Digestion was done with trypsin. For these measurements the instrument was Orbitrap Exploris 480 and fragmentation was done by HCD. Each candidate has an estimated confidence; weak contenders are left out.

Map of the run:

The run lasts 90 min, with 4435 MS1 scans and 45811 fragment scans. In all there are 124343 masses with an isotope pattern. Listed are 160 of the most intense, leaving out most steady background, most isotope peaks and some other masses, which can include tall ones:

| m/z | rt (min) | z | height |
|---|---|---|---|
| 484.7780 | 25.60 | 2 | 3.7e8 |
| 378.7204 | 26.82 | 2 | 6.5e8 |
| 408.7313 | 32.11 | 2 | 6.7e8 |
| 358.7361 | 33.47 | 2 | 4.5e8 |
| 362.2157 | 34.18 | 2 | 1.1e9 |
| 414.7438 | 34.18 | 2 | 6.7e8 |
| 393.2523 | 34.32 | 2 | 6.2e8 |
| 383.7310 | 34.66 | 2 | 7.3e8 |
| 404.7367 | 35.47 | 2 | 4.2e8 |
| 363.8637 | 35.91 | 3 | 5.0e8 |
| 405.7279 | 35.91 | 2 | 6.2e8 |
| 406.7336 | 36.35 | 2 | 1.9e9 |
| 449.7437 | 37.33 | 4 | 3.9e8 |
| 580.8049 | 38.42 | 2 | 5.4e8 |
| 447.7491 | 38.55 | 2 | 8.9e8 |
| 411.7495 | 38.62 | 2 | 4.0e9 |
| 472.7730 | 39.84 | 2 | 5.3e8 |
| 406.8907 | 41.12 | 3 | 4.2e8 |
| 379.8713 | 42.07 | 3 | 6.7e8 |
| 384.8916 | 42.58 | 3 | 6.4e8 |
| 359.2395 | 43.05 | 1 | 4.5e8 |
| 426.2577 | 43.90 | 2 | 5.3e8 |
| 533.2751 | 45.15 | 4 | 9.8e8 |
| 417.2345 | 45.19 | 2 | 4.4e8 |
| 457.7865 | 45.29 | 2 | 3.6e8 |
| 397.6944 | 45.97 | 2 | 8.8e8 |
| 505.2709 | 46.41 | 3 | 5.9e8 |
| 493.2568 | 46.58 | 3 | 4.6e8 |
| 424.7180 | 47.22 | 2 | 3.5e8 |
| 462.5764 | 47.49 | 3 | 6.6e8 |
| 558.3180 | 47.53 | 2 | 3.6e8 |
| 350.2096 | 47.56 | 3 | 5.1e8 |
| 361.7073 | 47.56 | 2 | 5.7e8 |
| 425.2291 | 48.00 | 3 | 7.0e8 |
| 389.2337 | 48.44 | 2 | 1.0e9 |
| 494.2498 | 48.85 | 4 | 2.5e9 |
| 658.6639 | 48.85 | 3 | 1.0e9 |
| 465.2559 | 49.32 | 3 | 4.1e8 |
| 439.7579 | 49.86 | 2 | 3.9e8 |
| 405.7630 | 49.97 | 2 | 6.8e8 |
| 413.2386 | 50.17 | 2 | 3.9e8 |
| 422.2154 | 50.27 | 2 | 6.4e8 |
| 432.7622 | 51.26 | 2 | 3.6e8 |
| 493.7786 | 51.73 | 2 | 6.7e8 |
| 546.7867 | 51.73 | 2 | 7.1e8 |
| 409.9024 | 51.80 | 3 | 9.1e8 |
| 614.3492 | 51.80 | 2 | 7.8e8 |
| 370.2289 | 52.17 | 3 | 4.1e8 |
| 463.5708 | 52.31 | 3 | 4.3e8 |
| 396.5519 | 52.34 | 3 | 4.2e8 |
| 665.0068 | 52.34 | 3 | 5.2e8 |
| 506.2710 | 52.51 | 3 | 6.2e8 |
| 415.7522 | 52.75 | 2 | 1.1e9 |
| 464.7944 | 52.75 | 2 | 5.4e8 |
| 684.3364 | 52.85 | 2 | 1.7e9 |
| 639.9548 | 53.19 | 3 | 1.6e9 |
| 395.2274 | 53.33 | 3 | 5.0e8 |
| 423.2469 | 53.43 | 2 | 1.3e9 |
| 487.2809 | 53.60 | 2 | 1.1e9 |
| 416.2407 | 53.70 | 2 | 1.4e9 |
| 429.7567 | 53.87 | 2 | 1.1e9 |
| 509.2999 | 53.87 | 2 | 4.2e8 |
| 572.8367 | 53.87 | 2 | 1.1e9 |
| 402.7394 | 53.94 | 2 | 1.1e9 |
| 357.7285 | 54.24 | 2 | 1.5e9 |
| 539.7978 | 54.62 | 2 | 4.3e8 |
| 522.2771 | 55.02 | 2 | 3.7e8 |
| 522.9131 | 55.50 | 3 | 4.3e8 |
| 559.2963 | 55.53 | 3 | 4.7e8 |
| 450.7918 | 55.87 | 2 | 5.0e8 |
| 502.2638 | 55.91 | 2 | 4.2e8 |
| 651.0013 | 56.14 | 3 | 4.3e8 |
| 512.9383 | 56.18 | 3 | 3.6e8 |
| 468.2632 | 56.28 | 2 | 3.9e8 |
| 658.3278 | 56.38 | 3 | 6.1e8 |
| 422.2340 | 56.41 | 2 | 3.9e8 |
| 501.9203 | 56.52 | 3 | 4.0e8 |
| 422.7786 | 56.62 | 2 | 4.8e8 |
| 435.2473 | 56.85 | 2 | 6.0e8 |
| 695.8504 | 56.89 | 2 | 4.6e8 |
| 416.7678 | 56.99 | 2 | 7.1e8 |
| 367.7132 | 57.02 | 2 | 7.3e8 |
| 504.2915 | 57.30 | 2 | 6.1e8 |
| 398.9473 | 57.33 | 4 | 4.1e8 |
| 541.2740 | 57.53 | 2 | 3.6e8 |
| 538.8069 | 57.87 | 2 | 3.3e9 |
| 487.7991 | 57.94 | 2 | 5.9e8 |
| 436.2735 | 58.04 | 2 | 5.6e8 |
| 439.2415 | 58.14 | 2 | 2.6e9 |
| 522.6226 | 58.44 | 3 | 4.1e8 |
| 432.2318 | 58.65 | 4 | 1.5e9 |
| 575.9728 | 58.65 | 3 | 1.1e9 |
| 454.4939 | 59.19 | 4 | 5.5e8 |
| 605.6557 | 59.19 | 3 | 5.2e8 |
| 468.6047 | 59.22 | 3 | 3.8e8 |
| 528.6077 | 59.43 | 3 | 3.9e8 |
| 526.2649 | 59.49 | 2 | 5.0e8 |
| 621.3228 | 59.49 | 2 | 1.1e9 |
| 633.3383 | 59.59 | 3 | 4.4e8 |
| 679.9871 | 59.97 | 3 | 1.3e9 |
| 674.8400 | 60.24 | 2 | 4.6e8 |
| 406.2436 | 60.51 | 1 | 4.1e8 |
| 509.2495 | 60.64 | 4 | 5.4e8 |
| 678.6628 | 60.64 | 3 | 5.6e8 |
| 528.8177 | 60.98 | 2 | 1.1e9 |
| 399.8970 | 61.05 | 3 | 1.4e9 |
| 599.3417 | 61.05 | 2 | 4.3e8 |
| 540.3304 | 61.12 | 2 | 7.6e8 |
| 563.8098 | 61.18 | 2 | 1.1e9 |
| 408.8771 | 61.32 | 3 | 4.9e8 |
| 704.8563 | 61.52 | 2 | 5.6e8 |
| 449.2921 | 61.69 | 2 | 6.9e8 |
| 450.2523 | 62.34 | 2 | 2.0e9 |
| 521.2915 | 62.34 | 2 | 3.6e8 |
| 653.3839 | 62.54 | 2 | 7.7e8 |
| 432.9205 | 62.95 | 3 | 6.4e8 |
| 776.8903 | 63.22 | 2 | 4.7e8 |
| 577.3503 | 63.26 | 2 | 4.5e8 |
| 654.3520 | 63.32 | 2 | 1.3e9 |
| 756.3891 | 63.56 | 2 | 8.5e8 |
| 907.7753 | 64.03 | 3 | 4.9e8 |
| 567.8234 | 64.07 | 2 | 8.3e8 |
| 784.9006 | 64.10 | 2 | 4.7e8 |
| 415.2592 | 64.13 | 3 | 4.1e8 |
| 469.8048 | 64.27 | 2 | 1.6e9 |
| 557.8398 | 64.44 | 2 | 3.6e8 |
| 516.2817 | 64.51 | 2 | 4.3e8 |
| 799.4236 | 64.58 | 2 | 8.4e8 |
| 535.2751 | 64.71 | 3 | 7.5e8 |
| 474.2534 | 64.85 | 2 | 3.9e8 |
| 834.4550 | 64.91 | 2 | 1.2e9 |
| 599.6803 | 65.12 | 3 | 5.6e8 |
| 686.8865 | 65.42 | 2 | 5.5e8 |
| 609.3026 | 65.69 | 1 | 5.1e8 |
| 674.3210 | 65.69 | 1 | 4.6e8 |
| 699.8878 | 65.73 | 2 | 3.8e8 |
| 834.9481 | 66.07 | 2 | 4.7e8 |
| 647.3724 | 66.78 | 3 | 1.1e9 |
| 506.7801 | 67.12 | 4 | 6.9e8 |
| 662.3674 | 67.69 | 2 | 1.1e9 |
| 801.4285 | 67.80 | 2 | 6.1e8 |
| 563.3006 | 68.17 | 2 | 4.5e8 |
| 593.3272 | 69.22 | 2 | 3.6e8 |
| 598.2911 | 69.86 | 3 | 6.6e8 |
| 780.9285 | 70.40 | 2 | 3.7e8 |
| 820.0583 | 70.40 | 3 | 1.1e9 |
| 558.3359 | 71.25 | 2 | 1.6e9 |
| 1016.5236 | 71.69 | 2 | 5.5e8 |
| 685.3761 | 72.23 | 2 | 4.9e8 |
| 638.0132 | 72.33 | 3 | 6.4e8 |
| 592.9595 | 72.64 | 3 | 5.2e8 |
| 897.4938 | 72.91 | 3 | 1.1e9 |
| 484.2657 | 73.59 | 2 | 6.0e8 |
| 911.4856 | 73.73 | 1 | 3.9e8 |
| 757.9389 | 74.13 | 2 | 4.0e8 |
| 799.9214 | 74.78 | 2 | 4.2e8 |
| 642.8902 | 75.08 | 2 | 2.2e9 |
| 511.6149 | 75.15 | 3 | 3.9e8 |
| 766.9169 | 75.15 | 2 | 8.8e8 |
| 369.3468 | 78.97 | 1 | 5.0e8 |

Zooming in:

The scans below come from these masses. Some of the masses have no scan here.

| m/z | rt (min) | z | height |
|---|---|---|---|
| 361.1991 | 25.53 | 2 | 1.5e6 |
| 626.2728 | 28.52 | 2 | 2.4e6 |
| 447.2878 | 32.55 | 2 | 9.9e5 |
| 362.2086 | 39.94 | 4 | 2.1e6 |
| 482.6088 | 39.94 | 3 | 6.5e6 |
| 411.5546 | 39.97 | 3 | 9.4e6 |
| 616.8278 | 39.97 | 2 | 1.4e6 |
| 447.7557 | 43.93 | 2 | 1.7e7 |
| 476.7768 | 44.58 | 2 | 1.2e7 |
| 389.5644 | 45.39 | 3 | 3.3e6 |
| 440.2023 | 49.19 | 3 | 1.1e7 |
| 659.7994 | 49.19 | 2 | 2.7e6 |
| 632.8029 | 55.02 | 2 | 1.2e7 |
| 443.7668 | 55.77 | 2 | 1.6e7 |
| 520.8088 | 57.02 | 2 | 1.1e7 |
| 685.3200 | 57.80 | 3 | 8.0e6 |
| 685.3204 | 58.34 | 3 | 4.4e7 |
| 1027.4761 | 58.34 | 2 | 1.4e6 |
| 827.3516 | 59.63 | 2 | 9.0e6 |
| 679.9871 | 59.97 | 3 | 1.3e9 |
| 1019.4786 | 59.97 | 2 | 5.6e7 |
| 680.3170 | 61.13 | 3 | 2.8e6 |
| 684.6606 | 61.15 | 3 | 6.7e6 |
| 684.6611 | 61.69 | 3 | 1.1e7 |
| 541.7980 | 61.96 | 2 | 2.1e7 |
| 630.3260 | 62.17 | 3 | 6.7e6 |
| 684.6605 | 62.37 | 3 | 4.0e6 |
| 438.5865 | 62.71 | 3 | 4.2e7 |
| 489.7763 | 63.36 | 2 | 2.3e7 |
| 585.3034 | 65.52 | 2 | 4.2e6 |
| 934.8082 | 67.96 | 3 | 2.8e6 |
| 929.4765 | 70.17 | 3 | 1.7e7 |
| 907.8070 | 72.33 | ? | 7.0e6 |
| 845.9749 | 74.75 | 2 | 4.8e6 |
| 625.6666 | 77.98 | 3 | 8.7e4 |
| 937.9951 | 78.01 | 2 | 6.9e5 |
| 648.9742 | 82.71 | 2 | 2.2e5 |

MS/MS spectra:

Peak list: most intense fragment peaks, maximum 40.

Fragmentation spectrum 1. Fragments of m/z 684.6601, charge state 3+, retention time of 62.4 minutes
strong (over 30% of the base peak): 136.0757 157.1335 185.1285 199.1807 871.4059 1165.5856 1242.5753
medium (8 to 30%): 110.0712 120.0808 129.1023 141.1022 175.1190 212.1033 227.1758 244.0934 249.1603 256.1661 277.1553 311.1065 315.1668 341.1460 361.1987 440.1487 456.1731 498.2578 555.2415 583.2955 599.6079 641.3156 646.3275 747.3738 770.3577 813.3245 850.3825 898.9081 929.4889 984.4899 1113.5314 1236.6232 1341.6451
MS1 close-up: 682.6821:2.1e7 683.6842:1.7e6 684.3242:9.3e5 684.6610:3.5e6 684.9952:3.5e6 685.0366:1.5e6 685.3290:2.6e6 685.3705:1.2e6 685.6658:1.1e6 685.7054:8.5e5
Annotation: 175.12 is y1, 361.20 is y2, 498.26 is y3, 641.32 is y4, 770.36 is y5, 871.41 is y6, 984.49 is y7, 1113.53 is y8, 1242.58 is y9, 1341.65 is y10, 850.38 is y13(2+), 898.91 is y14(2+), 599.61 is y14(3+), 185.13 is b2, 256.17 is b3, 157.13 is a2, 212.10 is internal PN, 244.09 is internal NE, 341.15 is internal PNE, 456.17 is internal PNED, 555.24 is internal PNEDV, 110.07 is immonium H
Shortlist:
* ALAPNEDVEELTEE(+14.02)HWR - probable

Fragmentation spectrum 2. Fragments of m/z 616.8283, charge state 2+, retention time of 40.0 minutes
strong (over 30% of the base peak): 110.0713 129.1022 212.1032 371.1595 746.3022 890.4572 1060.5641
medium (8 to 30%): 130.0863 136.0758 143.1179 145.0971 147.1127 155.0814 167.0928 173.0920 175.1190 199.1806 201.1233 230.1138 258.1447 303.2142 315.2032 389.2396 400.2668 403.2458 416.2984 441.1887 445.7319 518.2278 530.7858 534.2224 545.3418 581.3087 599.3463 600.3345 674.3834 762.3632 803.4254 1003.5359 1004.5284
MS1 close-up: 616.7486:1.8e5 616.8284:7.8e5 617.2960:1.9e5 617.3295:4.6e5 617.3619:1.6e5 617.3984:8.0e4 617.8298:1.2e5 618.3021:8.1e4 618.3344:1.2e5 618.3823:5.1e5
Annotation: 147.11 is y1, 303.21 is y2, 416.30 is y3, 545.34 is y4, 674.38 is y5, 803.43 is y6, 890.46 is y7, 445.73 is y7(2+), 1003.54 is y8, 1060.56 is y9, 530.79 is y9(2+), 581.31 is y10(2+), 173.09 is b2, 230.11 is b3, 129.10 is y1-18, 130.09 is y1-17, 155.08 is b2-18, 212.10 is b3-18, 145.10 is a2, 201.12 is internal LS, 258.14 is internal GLS
Shortlist:
* ATGLSEEEIRK - confident

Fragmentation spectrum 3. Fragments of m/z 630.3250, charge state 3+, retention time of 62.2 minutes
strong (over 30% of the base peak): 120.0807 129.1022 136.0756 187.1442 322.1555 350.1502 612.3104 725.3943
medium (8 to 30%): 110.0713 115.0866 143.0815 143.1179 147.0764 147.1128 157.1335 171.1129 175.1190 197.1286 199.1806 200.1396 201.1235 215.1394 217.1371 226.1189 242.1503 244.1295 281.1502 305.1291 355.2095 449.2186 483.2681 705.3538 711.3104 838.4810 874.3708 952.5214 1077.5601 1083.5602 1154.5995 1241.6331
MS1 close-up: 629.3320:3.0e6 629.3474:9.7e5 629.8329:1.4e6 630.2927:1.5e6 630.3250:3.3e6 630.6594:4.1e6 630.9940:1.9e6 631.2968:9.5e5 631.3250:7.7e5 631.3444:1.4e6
Annotation: 147.11 is y1, 355.21 is y3, 483.27 is y4, 612.31 is y5, 725.39 is y6, 838.48 is y7, 952.52 is y8, 1083.56 is y9, 1154.60 is y10, 1241.63 is y11, 143.08 is b2, 244.13 is b3, 129.10 is y1-18, 200.14 is y2-18, 201.12 is y2-17, 226.12 is b3-18, 115.09 is a2, 143.12 is internal LG-28, 171.11 is internal LG, 187.14 is internal TL-28, 197.13 is internal TL-18, 215.14 is internal TL, 242.15 is internal LGA, 110.07 is immonium H, 136.08 is immonium Y
Shortlist:
* AATLGAYSAMNIIEQHAK - confident

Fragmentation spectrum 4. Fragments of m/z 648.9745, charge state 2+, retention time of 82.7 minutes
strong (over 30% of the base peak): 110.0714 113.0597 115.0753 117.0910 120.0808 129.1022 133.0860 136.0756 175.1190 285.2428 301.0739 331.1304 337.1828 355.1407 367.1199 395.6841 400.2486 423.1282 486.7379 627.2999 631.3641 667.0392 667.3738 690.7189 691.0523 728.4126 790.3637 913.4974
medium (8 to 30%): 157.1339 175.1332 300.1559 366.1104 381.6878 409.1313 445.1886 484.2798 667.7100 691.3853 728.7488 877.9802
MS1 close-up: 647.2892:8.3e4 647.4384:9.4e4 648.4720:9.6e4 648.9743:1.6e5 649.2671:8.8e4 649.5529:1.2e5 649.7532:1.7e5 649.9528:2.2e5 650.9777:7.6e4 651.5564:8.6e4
Annotation: none
Shortlist: no confident match

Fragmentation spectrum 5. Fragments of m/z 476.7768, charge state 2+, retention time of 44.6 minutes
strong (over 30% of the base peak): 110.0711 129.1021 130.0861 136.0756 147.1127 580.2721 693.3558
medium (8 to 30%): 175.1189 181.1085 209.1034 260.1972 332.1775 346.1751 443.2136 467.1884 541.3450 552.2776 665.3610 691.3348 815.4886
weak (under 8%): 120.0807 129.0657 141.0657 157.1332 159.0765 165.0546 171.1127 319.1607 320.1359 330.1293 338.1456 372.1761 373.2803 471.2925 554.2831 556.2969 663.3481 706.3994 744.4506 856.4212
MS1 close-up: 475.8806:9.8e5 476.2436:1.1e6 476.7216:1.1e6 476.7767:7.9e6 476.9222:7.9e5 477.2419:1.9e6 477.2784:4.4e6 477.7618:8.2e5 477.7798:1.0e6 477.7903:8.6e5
Annotation: 147.11 is y1, 260.20 is y2, 373.28 is y3, 815.49 is y7, 338.15 is b3, 467.19 is b4, 580.27 is b5, 693.36 is b6, 129.10 is y1-18, 130.09 is y1-17, 320.14 is b3-18, 552.28 is a5, 665.36 is a6, 330.13 is internal EAE, 443.21 is internal EAEL, 110.07 is immonium H
Shortlist:
* HEAELLLK - possible
* HAEELLLK - possible

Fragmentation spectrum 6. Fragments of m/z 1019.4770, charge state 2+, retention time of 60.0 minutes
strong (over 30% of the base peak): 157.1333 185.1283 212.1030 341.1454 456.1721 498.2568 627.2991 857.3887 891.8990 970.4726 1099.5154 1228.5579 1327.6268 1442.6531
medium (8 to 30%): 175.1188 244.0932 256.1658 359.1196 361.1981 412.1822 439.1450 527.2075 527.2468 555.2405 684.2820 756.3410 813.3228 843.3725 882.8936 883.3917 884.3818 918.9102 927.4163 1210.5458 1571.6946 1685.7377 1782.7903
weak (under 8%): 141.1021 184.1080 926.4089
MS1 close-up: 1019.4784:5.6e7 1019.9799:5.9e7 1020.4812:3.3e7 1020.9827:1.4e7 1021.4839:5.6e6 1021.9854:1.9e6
Against scan 1, the neutral mass is about 14.02 Da lighter. Recurring here: that scan's b2, b3, y1, y2 and y3. Shifted by that mass: that scan's y4 to 627.30, y5 to 756.34, y6 to 857.39, y7 to 970.47, y8 to 1099.52.
Annotation: 175.12 is y1, 361.20 is y2, 498.26 is y3, 627.30 is y4, 756.34 is y5, 857.39 is y6, 970.47 is y7, 1099.52 is y8, 1228.56 is y9, 1327.63 is y10, 1442.65 is y11, 1571.69 is y12, 1685.74 is y13, 843.37 is y13(2+), 1782.79 is y14, 891.90 is y14(2+), 927.42 is y15(2+), 185.13 is b2, 256.17 is b3, 1210.55 is y9-18, 882.89 is y14-18(2+), 883.39 is y14-17(2+), 918.91 is y15-17(2+), 157.13 is a2, 184.11 is internal PN-28, 212.10 is internal PN, 244.09 is internal NE, 341.15 is internal PNE, 359.12 is internal NED, 412.18 is internal APNE, 456.17 is internal PNED, 555.24 is internal PNEDV, 684.28 is internal PNEDVE
Shortlist:
* ALAPNEDVEELTEEHWR - confident

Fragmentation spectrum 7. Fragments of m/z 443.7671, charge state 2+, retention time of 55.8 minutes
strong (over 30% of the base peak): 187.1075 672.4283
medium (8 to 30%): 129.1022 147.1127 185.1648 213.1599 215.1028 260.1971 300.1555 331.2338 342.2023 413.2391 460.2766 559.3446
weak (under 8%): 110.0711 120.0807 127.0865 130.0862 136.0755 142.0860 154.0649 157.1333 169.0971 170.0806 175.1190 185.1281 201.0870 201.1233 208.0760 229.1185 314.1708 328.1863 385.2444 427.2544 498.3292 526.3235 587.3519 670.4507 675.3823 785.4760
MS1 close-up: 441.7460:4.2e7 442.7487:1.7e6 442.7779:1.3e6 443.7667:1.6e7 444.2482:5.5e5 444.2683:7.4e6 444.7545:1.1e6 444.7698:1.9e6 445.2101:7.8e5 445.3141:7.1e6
Annotation: 147.11 is y1, 260.20 is y2, 331.23 is y3, 460.28 is y4, 559.34 is y5, 672.43 is y6, 215.10 is b2, 328.19 is b3, 427.25 is b4, 129.10 is y1-18, 130.09 is y1-17, 187.11 is a2, 157.13 is internal AI-28, 185.13 is internal AI, 185.16 is internal VL-28, 201.09 is internal EA, 201.12 is internal VE-28, 213.16 is internal VL, 229.12 is internal VE, 300.16 is internal VEA, 314.17 is internal EAI, 342.20 is internal LVE, 413.24 is internal LVEA
Shortlist:
* DVLVEAIK - probable

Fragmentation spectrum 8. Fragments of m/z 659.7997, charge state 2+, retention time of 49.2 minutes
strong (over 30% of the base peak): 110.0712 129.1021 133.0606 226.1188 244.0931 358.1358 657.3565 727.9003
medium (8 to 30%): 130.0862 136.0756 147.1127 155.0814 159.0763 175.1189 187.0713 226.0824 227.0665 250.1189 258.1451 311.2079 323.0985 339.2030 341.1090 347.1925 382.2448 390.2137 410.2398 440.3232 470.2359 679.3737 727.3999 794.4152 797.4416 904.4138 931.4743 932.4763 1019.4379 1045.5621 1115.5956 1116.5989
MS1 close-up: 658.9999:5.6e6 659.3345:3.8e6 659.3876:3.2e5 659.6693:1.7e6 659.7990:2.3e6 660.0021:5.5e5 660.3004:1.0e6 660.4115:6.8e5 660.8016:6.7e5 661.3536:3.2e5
Annotation: 147.11 is y1, 470.24 is y4, 904.41 is y8, 1019.44 is y9, 187.07 is b2, 129.10 is y1-18, 130.09 is y1-17, 159.08 is a2, 110.07 is immonium H
Shortlist:
* DAIDSAFEHEGK - probable
Probably co-isolated: DQNYPGAIAIHHPNVAEK [z=3] - 244.09 is b2, 347.19 is y3, 358.14 is b3, 657.36 is y6, 794.42 is y7, 931.47 is y8, 1115.60 is y10

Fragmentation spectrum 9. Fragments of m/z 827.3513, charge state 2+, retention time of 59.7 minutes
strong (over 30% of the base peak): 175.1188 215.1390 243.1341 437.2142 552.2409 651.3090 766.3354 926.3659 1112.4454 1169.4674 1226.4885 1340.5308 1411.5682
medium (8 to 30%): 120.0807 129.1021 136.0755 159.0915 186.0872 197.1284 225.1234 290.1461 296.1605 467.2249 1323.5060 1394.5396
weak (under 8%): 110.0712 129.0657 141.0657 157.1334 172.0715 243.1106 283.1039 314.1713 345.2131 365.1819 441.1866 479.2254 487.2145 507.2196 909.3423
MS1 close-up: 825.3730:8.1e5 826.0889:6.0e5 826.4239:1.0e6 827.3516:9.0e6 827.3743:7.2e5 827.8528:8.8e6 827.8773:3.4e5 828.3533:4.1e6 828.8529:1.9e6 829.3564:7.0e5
Annotation: 175.12 is y1, 290.15 is y2, 437.21 is y3, 552.24 is y4, 651.31 is y5, 766.34 is y6, 926.37 is y7, 1112.45 is y8, 1169.47 is y9, 1226.49 is y10, 1340.53 is y11, 1411.57 is y12, 243.13 is b2, 314.17 is b3, 909.34 is y7-17, 1323.51 is y11-17, 1394.54 is y12-17, 225.12 is b2-18, 296.16 is b3-18, 467.22 is b5-18, 215.14 is a2, 172.07 is internal NG, 186.09 is internal AN, 243.11 is internal ANG, 120.08 is immonium F, 159.09 is immonium W
Shortlist:
* EIANGGWC(+57.02)DVDFDR - confident

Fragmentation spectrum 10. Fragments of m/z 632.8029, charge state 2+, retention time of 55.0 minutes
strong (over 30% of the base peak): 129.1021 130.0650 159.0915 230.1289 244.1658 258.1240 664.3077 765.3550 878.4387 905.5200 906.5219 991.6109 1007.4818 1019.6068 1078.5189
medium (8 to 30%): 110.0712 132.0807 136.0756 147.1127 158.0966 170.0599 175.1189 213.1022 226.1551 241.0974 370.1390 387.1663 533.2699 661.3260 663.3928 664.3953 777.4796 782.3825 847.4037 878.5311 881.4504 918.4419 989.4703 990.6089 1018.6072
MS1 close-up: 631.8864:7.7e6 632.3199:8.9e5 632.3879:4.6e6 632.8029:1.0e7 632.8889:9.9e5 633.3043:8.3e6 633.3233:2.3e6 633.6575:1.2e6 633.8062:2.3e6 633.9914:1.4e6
Annotation: 175.12 is y1, 533.27 is y4, 664.31 is y5, 765.36 is y6, 878.44 is y7, 1007.48 is y8, 1078.52 is y9, 258.12 is b2, 387.17 is b3, 989.47 is y8-18, 230.13 is a2, 159.09 is immonium W
Shortlist:
* WAELTMTQER - confident

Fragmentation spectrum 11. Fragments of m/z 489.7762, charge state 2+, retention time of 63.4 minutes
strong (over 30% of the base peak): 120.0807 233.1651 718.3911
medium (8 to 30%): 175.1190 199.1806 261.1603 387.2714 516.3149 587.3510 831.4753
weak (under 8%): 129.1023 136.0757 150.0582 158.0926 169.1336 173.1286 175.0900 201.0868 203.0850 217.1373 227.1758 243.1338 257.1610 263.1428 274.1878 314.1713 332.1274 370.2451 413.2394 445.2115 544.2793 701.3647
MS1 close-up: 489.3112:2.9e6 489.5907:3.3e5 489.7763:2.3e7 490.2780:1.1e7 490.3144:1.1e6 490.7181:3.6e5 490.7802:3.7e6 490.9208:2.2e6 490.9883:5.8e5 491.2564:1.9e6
Annotation: 175.12 is y1, 274.19 is y2, 387.27 is y3, 516.31 is y4, 587.35 is y5, 718.39 is y6, 831.48 is y7, 261.16 is b2, 158.09 is y1-17, 257.16 is y2-17, 370.25 is y3-17, 701.36 is y6-17, 233.17 is a2, 175.09 is internal MA-28, 201.09 is internal AE, 203.09 is internal MA, 243.13 is internal EL, 314.17 is internal AEL, 332.13 is internal MAE, 413.24 is internal AELV, 445.21 is internal IMAE, 120.08 is immonium F
Shortlist:
* FIMAELVR - confident

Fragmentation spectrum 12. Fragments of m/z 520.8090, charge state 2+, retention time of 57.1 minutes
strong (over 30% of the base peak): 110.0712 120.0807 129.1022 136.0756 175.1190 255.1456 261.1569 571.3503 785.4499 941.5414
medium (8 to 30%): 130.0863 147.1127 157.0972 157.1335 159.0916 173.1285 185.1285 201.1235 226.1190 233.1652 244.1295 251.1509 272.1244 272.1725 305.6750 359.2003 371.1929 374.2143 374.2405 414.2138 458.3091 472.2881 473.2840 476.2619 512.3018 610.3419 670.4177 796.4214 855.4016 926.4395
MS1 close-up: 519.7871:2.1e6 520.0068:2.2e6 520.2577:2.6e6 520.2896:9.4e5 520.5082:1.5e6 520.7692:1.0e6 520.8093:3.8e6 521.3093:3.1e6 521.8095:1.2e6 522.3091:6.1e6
Annotation: 175.12 is y1, 272.17 is y2, 359.20 is y3, 472.29 is y4, 571.35 is y5, 670.42 is y6, 785.45 is y7, 941.54 is y9, 157.10 is b2, 371.19 is b4, 255.15 is y2-17, 129.10 is a2, 512.30 is parent-17(2+), 173.13 is internal LS-28, 201.12 is internal LS, 272.12 is internal GVD
Shortlist:
* VGVDVVLSPR - confident
Probably co-isolated: IHYFTNYGEGVWHVAQR [z=4] - 251.15 is b2, 374.21 is y3, 414.21 is b3, 473.28 is y4, 610.34 is y5, 796.42 is y6

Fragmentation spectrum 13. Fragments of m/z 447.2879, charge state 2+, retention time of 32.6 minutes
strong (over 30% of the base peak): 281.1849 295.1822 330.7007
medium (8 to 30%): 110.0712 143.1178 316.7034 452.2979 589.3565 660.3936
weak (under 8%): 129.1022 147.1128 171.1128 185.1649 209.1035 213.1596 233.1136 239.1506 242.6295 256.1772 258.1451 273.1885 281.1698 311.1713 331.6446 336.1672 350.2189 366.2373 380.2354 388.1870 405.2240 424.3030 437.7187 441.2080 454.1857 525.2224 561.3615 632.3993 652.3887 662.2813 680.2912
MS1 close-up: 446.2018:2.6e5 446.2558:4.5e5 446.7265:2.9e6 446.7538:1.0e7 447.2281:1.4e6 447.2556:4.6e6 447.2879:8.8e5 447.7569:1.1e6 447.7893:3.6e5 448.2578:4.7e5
Annotation: none
Shortlist: no confident match

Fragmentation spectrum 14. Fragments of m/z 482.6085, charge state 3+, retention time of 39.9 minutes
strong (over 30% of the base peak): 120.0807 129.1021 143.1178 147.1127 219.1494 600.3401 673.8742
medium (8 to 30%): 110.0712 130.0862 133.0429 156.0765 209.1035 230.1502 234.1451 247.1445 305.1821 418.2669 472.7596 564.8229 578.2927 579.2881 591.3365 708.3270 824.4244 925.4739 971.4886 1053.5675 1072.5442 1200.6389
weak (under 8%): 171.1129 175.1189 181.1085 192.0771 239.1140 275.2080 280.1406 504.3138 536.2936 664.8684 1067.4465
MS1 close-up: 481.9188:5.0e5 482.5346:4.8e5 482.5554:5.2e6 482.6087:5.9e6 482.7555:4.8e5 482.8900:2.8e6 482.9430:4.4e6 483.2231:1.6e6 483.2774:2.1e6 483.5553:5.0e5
Annotation: 147.11 is y1, 275.21 is y2, 504.31 is y5, 564.82 is y10(2+), 600.34 is y11(2+), 673.87 is y12(2+), 247.14 is b2, 129.10 is y1-18, 130.09 is y1-17, 591.34 is y11-18(2+), 664.87 is y12-18(2+), 925.47 is b8-17, 219.15 is a2, 230.15 is internal TK, 120.08 is immonium F
Shortlist:
* VFAERPIEGATKK - confident
Probably co-isolated: GIAHAEEC(+57.02)C(+57.02)LASK [z=3] - 171.11 is b2, 234.15 is y2, 305.18 is y3, 418.27 is y4, 578.29 is y5, 579.29 is b6, 708.33 is b7, 1067.45 is y9

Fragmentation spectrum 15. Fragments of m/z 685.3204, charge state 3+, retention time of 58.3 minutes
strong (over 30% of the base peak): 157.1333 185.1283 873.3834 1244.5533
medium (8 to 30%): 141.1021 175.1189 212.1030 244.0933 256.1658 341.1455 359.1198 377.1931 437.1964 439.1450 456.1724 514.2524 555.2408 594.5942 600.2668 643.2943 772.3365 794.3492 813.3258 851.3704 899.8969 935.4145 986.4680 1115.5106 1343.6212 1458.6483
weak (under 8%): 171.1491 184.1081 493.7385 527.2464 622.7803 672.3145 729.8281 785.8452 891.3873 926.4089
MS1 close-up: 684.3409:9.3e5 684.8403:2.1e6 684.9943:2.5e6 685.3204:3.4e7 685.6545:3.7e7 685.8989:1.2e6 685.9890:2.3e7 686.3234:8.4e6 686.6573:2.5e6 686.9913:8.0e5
Compared with scan 6, the neutral mass is about 16.00 Da heavier. Shared peaks include that scan's b2, b3 and y1. Shifted by that mass: scan 6's y2 to 377.19, y3 to 514.25, y4 to 643.29, y5 to 772.34, y6 to 873.38.
Annotation: 175.12 is y1, 377.19 is y2, 514.25 is y3, 643.29 is y4, 772.34 is y5, 873.38 is y6, 437.20 is y6(2+), 986.47 is y7, 493.74 is y7(2+), 1115.51 is y8, 1244.55 is y9, 622.78 is y9(2+), 1343.62 is y10, 672.31 is y10(2+), 1458.65 is y11, 729.83 is y11(2+), 794.35 is y12(2+), 851.37 is y13(2+), 899.90 is y14(2+), 600.27 is y14(3+), 935.41 is y15(2+), 185.13 is b2, 256.17 is b3, 891.39 is y14-17(2+), 926.41 is y15-18(2+), 157.13 is a2, 184.11 is internal PN-28, 212.10 is internal PN, 244.09 is internal NE, 341.15 is internal PNE, 359.12 is internal NED, 456.17 is internal PNED, 555.24 is internal PNEDV
Shortlist:
* ALAPNEDVEELTEEHW(+15.99)R - probable

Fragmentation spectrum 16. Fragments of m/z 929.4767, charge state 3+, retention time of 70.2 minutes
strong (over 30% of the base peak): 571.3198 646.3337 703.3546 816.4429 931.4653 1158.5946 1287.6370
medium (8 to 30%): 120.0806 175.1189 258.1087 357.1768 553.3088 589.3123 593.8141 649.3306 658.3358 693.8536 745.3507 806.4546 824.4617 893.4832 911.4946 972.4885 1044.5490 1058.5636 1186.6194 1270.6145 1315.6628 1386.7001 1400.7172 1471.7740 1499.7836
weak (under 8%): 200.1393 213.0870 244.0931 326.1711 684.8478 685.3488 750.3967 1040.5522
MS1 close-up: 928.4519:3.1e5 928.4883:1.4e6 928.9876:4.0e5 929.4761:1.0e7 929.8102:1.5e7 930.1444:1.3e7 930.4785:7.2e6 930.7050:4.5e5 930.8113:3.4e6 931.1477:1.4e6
Annotation: 175.12 is y1, 589.31 is y5, 646.33 is y6, 703.35 is y7, 816.44 is y8, 931.47 is y9, 1044.55 is y10, 1158.59 is y11, 1287.64 is y12, 1400.72 is y13, 571.32 is b5, 824.46 is b8, 911.49 is b9, 1058.56 is b10, 1186.62 is b11, 593.81 is b11(2+), 1315.66 is b12, 658.34 is b12(2+), 1386.70 is b13, 693.85 is b13(2+), 1499.78 is b14, 750.40 is b14(2+), 685.35 is y7-18, 1270.61 is y12-17, 213.09 is b2-18, 326.17 is b3-18, 553.31 is b5-18, 806.45 is b8-18, 893.48 is b9-18, 1040.55 is b10-18, 649.33 is b12-18(2+), 684.85 is b13-18(2+), 244.09 is internal EN, 258.11 is internal QE, 357.18 is internal IEN, 120.08 is immonium F
Shortlist:
* ETIARPGVSFQEAIENIDIGGPSMVR - confident

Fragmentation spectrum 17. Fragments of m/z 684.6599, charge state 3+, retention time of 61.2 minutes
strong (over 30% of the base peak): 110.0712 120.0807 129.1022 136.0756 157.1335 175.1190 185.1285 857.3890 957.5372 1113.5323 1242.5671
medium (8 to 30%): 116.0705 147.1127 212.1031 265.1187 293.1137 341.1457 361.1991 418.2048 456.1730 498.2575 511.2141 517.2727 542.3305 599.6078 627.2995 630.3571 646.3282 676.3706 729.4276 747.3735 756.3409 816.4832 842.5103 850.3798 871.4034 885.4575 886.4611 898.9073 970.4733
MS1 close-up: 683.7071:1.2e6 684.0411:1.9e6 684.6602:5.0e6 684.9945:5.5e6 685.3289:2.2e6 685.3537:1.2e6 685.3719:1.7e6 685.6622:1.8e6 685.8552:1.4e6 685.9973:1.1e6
The same precursor as scan 1. A modification may sit on another residue here, which would move the fragments between the two sites. The peaks in common include scan 1's y1, y2, y3, y8, y9, y13(2+), y14(2+) and y14(3+).
Annotation: 175.12 is y1, 361.20 is y2, 498.26 is y3, 627.30 is y4, 756.34 is y5, 857.39 is y6, 970.47 is y7, 1113.53 is y8, 1242.57 is y9, 850.38 is y13(2+), 898.91 is y14(2+), 599.61 is y14(3+), 185.13 is b2, 157.13 is a2, 212.10 is internal PN, 341.15 is internal PNE, 456.17 is internal PNED, 110.07 is immonium H
Shortlist:
* ALAPNEDVEE(+14.02)LTEEHWR - probable

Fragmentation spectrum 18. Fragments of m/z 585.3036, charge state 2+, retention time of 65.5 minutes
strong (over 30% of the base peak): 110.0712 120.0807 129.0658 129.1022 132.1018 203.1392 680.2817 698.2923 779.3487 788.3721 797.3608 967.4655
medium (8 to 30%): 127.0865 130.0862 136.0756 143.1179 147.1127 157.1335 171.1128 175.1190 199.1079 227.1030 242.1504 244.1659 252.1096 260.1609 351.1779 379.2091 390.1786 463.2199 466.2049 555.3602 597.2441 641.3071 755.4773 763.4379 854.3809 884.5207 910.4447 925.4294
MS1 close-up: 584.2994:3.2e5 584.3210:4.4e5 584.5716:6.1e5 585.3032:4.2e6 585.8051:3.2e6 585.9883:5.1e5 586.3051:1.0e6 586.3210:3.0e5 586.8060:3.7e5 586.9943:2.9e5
Annotation: 132.10 is y1, 203.14 is y2, 260.16 is y3, 252.11 is b3, 351.18 is b4, 466.20 is b5, 597.24 is b6, 698.29 is b7, 797.36 is b8, 910.44 is b9, 967.47 is b10, 242.15 is y3-18, 680.28 is b7-18, 779.35 is b8-18, 390.18 is b8-18(2+), 129.07 is internal GA, 143.12 is internal LG-28, 171.11 is internal LG, 110.07 is immonium H
Shortlist:
* GGHVDMTVLGAL - confident

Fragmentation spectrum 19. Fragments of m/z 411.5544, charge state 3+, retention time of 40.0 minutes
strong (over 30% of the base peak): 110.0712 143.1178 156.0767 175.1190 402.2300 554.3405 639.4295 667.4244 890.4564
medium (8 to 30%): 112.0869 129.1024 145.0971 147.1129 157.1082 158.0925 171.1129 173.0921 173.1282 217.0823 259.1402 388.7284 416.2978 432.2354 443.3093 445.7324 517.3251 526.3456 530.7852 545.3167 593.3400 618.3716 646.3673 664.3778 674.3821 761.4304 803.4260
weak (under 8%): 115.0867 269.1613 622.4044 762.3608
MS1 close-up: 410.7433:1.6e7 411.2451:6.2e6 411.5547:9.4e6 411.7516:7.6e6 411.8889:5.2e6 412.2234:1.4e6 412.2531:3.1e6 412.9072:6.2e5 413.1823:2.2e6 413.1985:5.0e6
Same neutral mass as scan 2, in a different charge state and at about the same time. Recurring here: scan 2's b2, y1, y3, y5, y6, y7, y7(2+) and y9(2+).
Annotation: 147.11 is y1, 416.30 is y3, 674.38 is y5, 803.43 is y6, 890.46 is y7, 445.73 is y7(2+), 530.79 is y9(2+), 173.09 is b2, 129.10 is y1-18, 145.10 is a2, 112.09 is immonium R-17
Shortlist:
* ATGLSEEEIRK - confident
Probably co-isolated: RAGFLTR [z=2] - 175.12 is y1, 432.24 is b4, 545.32 is b5, 593.34 is y5, 646.37 is b6, 664.38 is y6

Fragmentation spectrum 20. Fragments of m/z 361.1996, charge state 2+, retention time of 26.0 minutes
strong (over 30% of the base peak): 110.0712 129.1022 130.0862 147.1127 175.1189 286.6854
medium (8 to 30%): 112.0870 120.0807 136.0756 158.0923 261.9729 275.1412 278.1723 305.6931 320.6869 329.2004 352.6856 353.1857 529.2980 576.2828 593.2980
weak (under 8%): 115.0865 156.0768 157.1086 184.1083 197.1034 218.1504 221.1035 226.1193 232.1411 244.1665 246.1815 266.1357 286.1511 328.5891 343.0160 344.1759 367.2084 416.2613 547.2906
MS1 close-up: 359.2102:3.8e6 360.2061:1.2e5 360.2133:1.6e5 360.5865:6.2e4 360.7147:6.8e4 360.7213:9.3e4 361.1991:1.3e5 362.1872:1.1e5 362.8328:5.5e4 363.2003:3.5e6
Annotation: none
Shortlist: not identified

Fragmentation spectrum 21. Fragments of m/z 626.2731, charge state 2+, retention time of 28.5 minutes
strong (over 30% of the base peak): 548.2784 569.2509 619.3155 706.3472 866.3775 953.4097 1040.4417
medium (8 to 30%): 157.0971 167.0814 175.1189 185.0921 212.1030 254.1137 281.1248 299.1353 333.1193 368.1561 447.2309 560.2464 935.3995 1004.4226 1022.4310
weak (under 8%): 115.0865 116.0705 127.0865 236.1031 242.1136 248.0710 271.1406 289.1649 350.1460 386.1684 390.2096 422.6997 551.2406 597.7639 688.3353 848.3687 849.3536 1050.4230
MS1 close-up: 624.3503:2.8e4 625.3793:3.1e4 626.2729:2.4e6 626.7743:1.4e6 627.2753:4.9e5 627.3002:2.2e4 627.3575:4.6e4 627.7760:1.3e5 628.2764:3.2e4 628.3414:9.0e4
Annotation: 175.12 is y1, 289.16 is y2, 390.21 is y3, 447.23 is y4, 548.28 is y5, 619.32 is y6, 706.35 is y7, 866.38 is y8, 953.41 is y9, 1040.44 is y10, 569.25 is y11(2+), 597.76 is y12(2+), 212.10 is b3, 299.14 is b4, 386.17 is b5, 688.34 is y7-18, 848.37 is y8-18, 849.35 is y8-17, 935.40 is y9-18, 1022.43 is y10-18, 560.25 is y11-18(2+), 281.12 is b4-18, 368.16 is b5-18, 271.14 is a4, 157.10 is internal PS-28, 167.08 is internal PS-18, 185.09 is internal PS, 242.11 is internal GPS, 248.07 is internal SC(+57.02)
Shortlist:
* GGPSSC(+57.02)SATGTNR - confident

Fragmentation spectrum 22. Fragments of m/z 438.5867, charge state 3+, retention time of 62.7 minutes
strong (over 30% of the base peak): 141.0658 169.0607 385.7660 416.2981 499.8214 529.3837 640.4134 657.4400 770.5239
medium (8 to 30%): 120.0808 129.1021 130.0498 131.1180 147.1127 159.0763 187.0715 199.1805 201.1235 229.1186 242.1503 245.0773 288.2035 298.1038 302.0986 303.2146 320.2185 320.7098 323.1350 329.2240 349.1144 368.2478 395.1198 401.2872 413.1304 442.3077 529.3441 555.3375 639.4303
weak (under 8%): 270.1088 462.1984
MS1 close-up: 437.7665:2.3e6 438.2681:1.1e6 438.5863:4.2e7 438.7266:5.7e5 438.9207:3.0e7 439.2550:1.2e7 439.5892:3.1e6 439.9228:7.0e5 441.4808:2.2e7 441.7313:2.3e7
Annotation: none
Shortlist: none found

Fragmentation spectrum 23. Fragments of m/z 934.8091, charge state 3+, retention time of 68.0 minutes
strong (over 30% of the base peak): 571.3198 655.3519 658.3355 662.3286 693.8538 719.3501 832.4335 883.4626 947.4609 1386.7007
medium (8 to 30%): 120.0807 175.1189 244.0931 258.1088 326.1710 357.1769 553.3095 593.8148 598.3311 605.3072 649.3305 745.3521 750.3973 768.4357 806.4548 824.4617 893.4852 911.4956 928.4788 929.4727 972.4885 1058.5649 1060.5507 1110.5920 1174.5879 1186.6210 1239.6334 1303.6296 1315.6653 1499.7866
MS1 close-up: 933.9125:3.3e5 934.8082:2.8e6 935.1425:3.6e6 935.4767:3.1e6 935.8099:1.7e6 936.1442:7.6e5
Against scan 16, the neutral mass is about 16.00 Da heavier. The peaks in common include scan 16's b11(2+), b12, b12(2+), b13, b13(2+), b14, b14(2+) and y1. Moved by the same mass: scan 16's y5 to 605.31, y6 to 662.33, y7 to 719.35, y8 to 832.43, y9 to 947.46.
Annotation: 175.12 is y1, 605.31 is y5, 662.33 is y6, 719.35 is y7, 832.43 is y8, 947.46 is y9, 1060.55 is y10, 1174.59 is y11, 1303.63 is y12, 571.32 is b5, 824.46 is b8, 911.50 is b9, 1058.56 is b10, 1186.62 is b11, 593.81 is b11(2+), 1315.67 is b12, 658.34 is b12(2+), 1386.70 is b13, 693.85 is b13(2+), 1499.79 is b14, 750.40 is b14(2+), 928.48 is b17(2+), 598.33 is y6-64, 655.35 is y7-64, 768.44 is y8-64, 883.46 is y9-64, 1110.59 is y11-64, 1239.63 is y12-64, 326.17 is b3-18, 553.31 is b5-18, 806.45 is b8-18, 893.49 is b9-18, 649.33 is b12-18(2+), 244.09 is internal EN, 258.11 is internal QE, 357.18 is internal IEN, 120.08 is immonium F
Shortlist:
* ETIARPGVSFQEAIENIDIGGPSM(+15.99)VR - confident

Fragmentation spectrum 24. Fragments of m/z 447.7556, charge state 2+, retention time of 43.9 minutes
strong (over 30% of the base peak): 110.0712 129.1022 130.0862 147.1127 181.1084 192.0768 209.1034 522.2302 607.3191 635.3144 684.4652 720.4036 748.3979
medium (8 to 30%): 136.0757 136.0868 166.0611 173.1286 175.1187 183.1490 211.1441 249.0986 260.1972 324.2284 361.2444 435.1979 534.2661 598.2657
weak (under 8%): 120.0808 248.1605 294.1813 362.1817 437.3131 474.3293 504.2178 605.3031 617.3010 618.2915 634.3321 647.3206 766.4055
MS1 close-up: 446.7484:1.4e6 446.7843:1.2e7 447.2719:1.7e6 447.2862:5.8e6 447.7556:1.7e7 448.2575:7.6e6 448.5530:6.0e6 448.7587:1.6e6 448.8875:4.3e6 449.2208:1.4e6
Annotation: 147.11 is y1, 260.20 is y2, 435.20 is b3, 522.23 is b4, 635.31 is b5, 748.40 is b6, 129.10 is y1-18, 130.09 is y1-17, 504.22 is b4-18, 617.30 is b5-18, 618.29 is b5-17, 607.32 is a5, 720.40 is a6, 136.08 is immonium Y
Shortlist:
* RYDSLLK - probable

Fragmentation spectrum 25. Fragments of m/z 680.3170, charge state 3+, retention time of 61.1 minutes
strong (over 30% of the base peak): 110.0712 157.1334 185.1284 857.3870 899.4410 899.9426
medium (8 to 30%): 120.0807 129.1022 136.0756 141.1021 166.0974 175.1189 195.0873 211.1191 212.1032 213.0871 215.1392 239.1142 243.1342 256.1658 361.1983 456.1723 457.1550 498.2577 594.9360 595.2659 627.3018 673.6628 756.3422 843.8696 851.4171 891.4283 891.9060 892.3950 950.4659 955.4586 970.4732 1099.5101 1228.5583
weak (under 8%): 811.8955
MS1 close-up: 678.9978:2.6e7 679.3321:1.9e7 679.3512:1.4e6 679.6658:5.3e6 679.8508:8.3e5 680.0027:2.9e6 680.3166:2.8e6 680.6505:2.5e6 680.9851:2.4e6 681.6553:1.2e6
Relative to scan 6, this peptide measures about 0.99 Da heavier. The peaks in common include scan 6's y2, y3, y4, y5, y6, y7, y8 and y9. Shifted by that mass, divided by the ion's charge: that scan's y13(2+) to 843.87, y14(2+) to 892.40.
Annotation: 175.12 is y1, 361.20 is y2, 498.26 is y3, 627.30 is y4, 756.34 is y5, 857.39 is y6, 970.47 is y7, 1099.51 is y8, 1228.56 is y9, 843.87 is y13(2+), 892.40 is y14(2+), 595.27 is y14(3+), 185.13 is b2, 256.17 is b3, 157.13 is a2, 213.09 is internal PN(+0.98), 215.14 is internal LT, 243.13 is internal EL, 457.16 is internal PN(+0.98)ED, 110.07 is immonium H
Shortlist:
* ALAPN(+0.98)EDVEELTEEHWR - probable

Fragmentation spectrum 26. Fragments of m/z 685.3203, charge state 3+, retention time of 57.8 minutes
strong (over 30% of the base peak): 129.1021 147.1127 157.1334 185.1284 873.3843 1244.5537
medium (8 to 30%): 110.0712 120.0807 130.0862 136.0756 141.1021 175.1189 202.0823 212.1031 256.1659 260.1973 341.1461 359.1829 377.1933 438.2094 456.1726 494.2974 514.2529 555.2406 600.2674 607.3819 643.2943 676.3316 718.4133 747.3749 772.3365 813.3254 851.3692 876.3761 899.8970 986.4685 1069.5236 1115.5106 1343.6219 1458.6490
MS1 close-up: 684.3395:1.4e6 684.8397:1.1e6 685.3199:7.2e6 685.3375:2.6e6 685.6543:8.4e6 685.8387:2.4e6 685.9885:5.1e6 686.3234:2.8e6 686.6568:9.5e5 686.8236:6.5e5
Same precursor as scan 15. Shared peaks include that scan's y7, y8, y9, y10, y11, y13(2+), y14(2+) and y14(3+).
Annotation: 175.12 is y1, 377.19 is y2, 514.25 is y3, 643.29 is y4, 772.34 is y5, 873.38 is y6, 986.47 is y7, 1115.51 is y8, 1244.55 is y9, 1343.62 is y10, 1458.65 is y11, 851.37 is y13(2+), 899.90 is y14(2+), 600.27 is y14(3+), 185.13 is b2, 256.17 is b3, 359.18 is y2-18, 157.13 is a2, 212.10 is internal PN, 341.15 is internal PNE, 456.17 is internal PNED, 555.24 is internal PNEDV, 110.07 is immonium H
Shortlist:
* ALAPNEDVEELTEEHW(+15.99)R - probable

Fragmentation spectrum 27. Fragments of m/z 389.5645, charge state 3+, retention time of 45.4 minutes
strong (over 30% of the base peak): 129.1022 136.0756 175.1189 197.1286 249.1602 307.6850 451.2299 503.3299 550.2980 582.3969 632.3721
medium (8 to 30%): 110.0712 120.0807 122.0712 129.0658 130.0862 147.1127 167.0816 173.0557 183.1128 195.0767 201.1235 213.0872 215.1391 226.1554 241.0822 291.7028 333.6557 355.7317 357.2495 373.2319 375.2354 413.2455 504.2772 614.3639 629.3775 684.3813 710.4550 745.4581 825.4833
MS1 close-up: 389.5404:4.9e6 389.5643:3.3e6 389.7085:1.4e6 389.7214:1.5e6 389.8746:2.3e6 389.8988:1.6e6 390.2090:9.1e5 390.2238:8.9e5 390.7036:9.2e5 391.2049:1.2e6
Annotation: none
Shortlist: unassigned

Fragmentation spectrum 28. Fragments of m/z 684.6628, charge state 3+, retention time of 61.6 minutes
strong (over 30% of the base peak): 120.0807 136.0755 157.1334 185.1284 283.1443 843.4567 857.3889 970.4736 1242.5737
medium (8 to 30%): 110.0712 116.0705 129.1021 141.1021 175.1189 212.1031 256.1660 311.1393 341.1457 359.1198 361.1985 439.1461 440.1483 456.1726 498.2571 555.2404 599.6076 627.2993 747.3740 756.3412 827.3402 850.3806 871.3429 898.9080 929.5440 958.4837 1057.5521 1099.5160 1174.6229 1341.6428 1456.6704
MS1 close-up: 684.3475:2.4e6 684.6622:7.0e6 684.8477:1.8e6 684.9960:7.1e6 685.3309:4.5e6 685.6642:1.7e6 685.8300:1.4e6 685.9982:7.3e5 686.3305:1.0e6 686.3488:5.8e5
The same precursor as scan 1. A modification may sit on another residue here, which would move the fragments between the two sites. Recurring here: scan 1's y1, y2, y3, y9, y10, y13(2+), y14(2+) and y14(3+).
Annotation: 175.12 is y1, 361.20 is y2, 498.26 is y3, 627.30 is y4, 756.34 is y5, 857.39 is y6, 970.47 is y7, 1099.52 is y8, 1242.57 is y9, 1341.64 is y10, 1456.67 is y11, 850.38 is y13(2+), 898.91 is y14(2+), 599.61 is y14(3+), 185.13 is b2, 256.17 is b3, 157.13 is a2, 212.10 is internal PN, 341.15 is internal PNE, 359.12 is internal NED, 456.17 is internal PNED, 555.24 is internal PNEDV, 110.07 is immonium H
Shortlist:
* ALAPNEDVE(+14.02)ELTEEHWR - probable

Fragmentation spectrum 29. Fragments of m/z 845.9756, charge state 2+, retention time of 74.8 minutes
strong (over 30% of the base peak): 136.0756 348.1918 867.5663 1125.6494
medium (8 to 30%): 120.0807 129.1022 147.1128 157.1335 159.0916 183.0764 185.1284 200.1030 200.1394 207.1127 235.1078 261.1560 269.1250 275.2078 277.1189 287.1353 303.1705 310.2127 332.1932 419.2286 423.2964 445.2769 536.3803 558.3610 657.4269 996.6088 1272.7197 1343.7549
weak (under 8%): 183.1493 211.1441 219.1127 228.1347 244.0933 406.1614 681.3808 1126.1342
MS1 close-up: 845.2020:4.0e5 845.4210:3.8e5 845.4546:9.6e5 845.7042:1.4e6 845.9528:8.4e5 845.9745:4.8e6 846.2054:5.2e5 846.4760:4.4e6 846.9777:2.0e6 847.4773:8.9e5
Annotation: 147.11 is y1, 261.16 is y3, 332.19 is y4, 445.28 is y5, 558.36 is y6, 657.43 is y7, 867.57 is y9, 996.61 is y10, 1125.65 is y11, 1272.72 is y12, 1343.75 is y13, 185.13 is b2, 348.19 is b3, 419.23 is b4, 129.10 is y1-18, 157.13 is a2, 183.15 is internal PI-28, 207.11 is internal YA-28, 211.14 is internal PI, 219.11 is internal AF, 235.11 is internal YA, 277.12 is internal FE, 310.21 is internal PIV, 406.16 is internal FEE, 423.30 is internal PIVL, 536.38 is internal PIVLI, 120.08 is immonium F, 136.08 is immonium Y
Shortlist:
* ALYAFEEPIVLIAGGK - confident

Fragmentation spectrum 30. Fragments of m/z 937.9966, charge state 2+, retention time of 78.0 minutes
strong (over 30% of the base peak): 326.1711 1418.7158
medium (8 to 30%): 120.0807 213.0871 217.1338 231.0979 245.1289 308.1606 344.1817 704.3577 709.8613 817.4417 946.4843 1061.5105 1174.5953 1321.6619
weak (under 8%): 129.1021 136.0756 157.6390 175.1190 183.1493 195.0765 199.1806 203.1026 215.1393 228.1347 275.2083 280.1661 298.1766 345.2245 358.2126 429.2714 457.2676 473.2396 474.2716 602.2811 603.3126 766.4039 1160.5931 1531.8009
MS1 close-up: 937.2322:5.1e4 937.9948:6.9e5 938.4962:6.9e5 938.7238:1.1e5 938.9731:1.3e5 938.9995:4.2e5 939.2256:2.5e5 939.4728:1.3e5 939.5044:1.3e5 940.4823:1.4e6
Annotation: 175.12 is y1, 345.22 is y3, 474.27 is y4, 603.31 is y5, 704.36 is y6, 817.44 is y7, 946.48 is y8, 1061.51 is y9, 1174.60 is y10, 1321.66 is y11, 1418.72 is y12, 709.86 is y12(2+), 1531.80 is y13, 766.40 is y13(2+), 231.10 is b2, 344.18 is b3, 457.27 is b4, 213.09 is b2-18, 326.17 is b3-18, 203.10 is a2, 429.27 is a4, 215.14 is internal TI, 217.13 is internal PF-28, 245.13 is internal PF, 358.21 is internal LPF, 473.24 is internal PFLD, 602.28 is internal PFLDE, 120.08 is immonium F
Shortlist:
* ETILPFLDELTEEAVR - probable

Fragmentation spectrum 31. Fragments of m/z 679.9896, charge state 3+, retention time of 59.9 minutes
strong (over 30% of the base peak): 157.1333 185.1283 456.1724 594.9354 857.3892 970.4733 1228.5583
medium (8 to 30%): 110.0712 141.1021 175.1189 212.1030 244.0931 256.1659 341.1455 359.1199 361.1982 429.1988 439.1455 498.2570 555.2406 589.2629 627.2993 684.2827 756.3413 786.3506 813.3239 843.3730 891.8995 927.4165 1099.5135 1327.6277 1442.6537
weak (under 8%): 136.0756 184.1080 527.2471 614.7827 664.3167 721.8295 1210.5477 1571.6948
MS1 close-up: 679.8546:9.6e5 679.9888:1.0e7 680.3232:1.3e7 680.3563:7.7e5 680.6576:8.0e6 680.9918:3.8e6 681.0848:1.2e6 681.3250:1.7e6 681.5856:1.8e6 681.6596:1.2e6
The same neutral mass as scan 6, in a different charge state and at about the same time. The peaks in common include that scan's y8, y9, y10, y11, y12, y13(2+), y14(2+) and y15(2+).
Annotation: 175.12 is y1, 361.20 is y2, 498.26 is y3, 627.30 is y4, 756.34 is y5, 857.39 is y6, 429.20 is y6(2+), 970.47 is y7, 1099.51 is y8, 1228.56 is y9, 614.78 is y9(2+), 1327.63 is y10, 664.32 is y10(2+), 1442.65 is y11, 721.83 is y11(2+), 1571.69 is y12, 786.35 is y12(2+), 843.37 is y13(2+), 891.90 is y14(2+), 594.94 is y14(3+), 927.42 is y15(2+), 185.13 is b2, 256.17 is b3, 1210.55 is y9-18, 157.13 is a2, 184.11 is internal PN-28, 212.10 is internal PN, 244.09 is internal NE, 341.15 is internal PNE, 359.12 is internal NED, 456.17 is internal PNED, 555.24 is internal PNEDV, 684.28 is internal PNEDVE, 110.07 is immonium H
Shortlist:
* ALAPNEDVEELTEEHWR - confident

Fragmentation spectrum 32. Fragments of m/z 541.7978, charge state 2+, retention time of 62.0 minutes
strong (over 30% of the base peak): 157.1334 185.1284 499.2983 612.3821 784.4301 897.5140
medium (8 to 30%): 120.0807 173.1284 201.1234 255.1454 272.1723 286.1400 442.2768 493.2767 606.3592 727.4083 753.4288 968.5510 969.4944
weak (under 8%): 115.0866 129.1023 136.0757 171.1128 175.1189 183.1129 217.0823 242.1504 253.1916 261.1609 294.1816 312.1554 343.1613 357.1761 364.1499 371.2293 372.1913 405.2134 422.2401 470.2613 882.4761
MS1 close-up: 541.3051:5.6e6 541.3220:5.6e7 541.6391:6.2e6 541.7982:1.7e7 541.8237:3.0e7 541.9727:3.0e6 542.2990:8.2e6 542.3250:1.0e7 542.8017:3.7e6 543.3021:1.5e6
Annotation: 294.18 is y2, 422.24 is y3, 493.28 is y4, 606.36 is y5, 753.43 is y6, 882.48 is y7, 201.12 is b2, 129.10 is y1-18, 405.21 is y3-17, 183.11 is b2-18, 312.16 is b3-18, 173.13 is a2, 120.08 is immonium F
Shortlist:
* ISEFLAQFK - confident
Probably co-isolated: LALGDIGGIPR [z=2] - 175.12 is y1, 185.13 is b2, 272.17 is y2, 442.28 is y4, 470.26 is b5, 499.30 is y5, 612.38 is y6, 727.41 is y7, 784.43 is y8, 897.51 is y9, 968.55 is y10

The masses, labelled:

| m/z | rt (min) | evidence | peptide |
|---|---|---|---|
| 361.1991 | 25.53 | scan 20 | not assigned |
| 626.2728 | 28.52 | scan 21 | GGPSSC(+57.02)SATGTNR |
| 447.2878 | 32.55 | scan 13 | not assigned |
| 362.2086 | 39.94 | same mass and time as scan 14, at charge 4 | VFAERPIEGATKK |
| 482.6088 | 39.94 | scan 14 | VFAERPIEGATKK |
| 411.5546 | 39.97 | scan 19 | ATGLSEEEIRK |
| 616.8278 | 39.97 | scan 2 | ATGLSEEEIRK |
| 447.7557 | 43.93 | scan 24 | RYDSLLK |
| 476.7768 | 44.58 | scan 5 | HEAELLLK (uncertain) |
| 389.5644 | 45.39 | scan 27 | not assigned |
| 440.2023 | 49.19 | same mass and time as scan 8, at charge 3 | DAIDSAFEHEGK |
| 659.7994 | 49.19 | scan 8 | DAIDSAFEHEGK |
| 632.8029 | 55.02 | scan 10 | WAELTMTQER |
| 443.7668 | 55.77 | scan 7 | DVLVEAIK |
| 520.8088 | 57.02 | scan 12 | VGVDVVLSPR |
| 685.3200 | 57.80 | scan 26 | ALAPNEDVEELTEEHW(+15.99)R |
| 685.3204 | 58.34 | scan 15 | ALAPNEDVEELTEEHW(+15.99)R |
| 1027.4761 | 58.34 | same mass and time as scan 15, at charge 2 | ALAPNEDVEELTEEHW(+15.99)R |
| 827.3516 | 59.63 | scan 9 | EIANGGWC(+57.02)DVDFDR |
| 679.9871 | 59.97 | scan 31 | ALAPNEDVEELTEEHWR |
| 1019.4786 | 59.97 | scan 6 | ALAPNEDVEELTEEHWR |
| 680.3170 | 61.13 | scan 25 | ALAPN(+0.98)EDVEELTEEHWR |
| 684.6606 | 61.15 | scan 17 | ALAPNEDVEE(+14.02)LTEEHWR |
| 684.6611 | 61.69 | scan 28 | ALAPNEDVE(+14.02)ELTEEHWR |
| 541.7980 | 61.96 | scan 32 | ISEFLAQFK |
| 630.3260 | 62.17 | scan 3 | AATLGAYSAMNIIEQHAK |
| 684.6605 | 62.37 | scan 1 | ALAPNEDVEELTEE(+14.02)HWR |
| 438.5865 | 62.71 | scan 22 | not assigned |
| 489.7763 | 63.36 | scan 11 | FIMAELVR |
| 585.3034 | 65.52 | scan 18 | GGHVDMTVLGAL |
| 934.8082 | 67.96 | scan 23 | ETIARPGVSFQEAIENIDIGGPSM(+15.99)VR |
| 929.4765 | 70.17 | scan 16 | ETIARPGVSFQEAIENIDIGGPSMVR |
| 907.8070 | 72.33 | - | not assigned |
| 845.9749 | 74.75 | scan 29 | ALYAFEEPIVLIAGGK |
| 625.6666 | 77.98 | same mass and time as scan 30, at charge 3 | ETILPFLDELTEEAVR |
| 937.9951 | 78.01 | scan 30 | ETILPFLDELTEEAVR |
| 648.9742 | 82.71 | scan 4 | not assigned |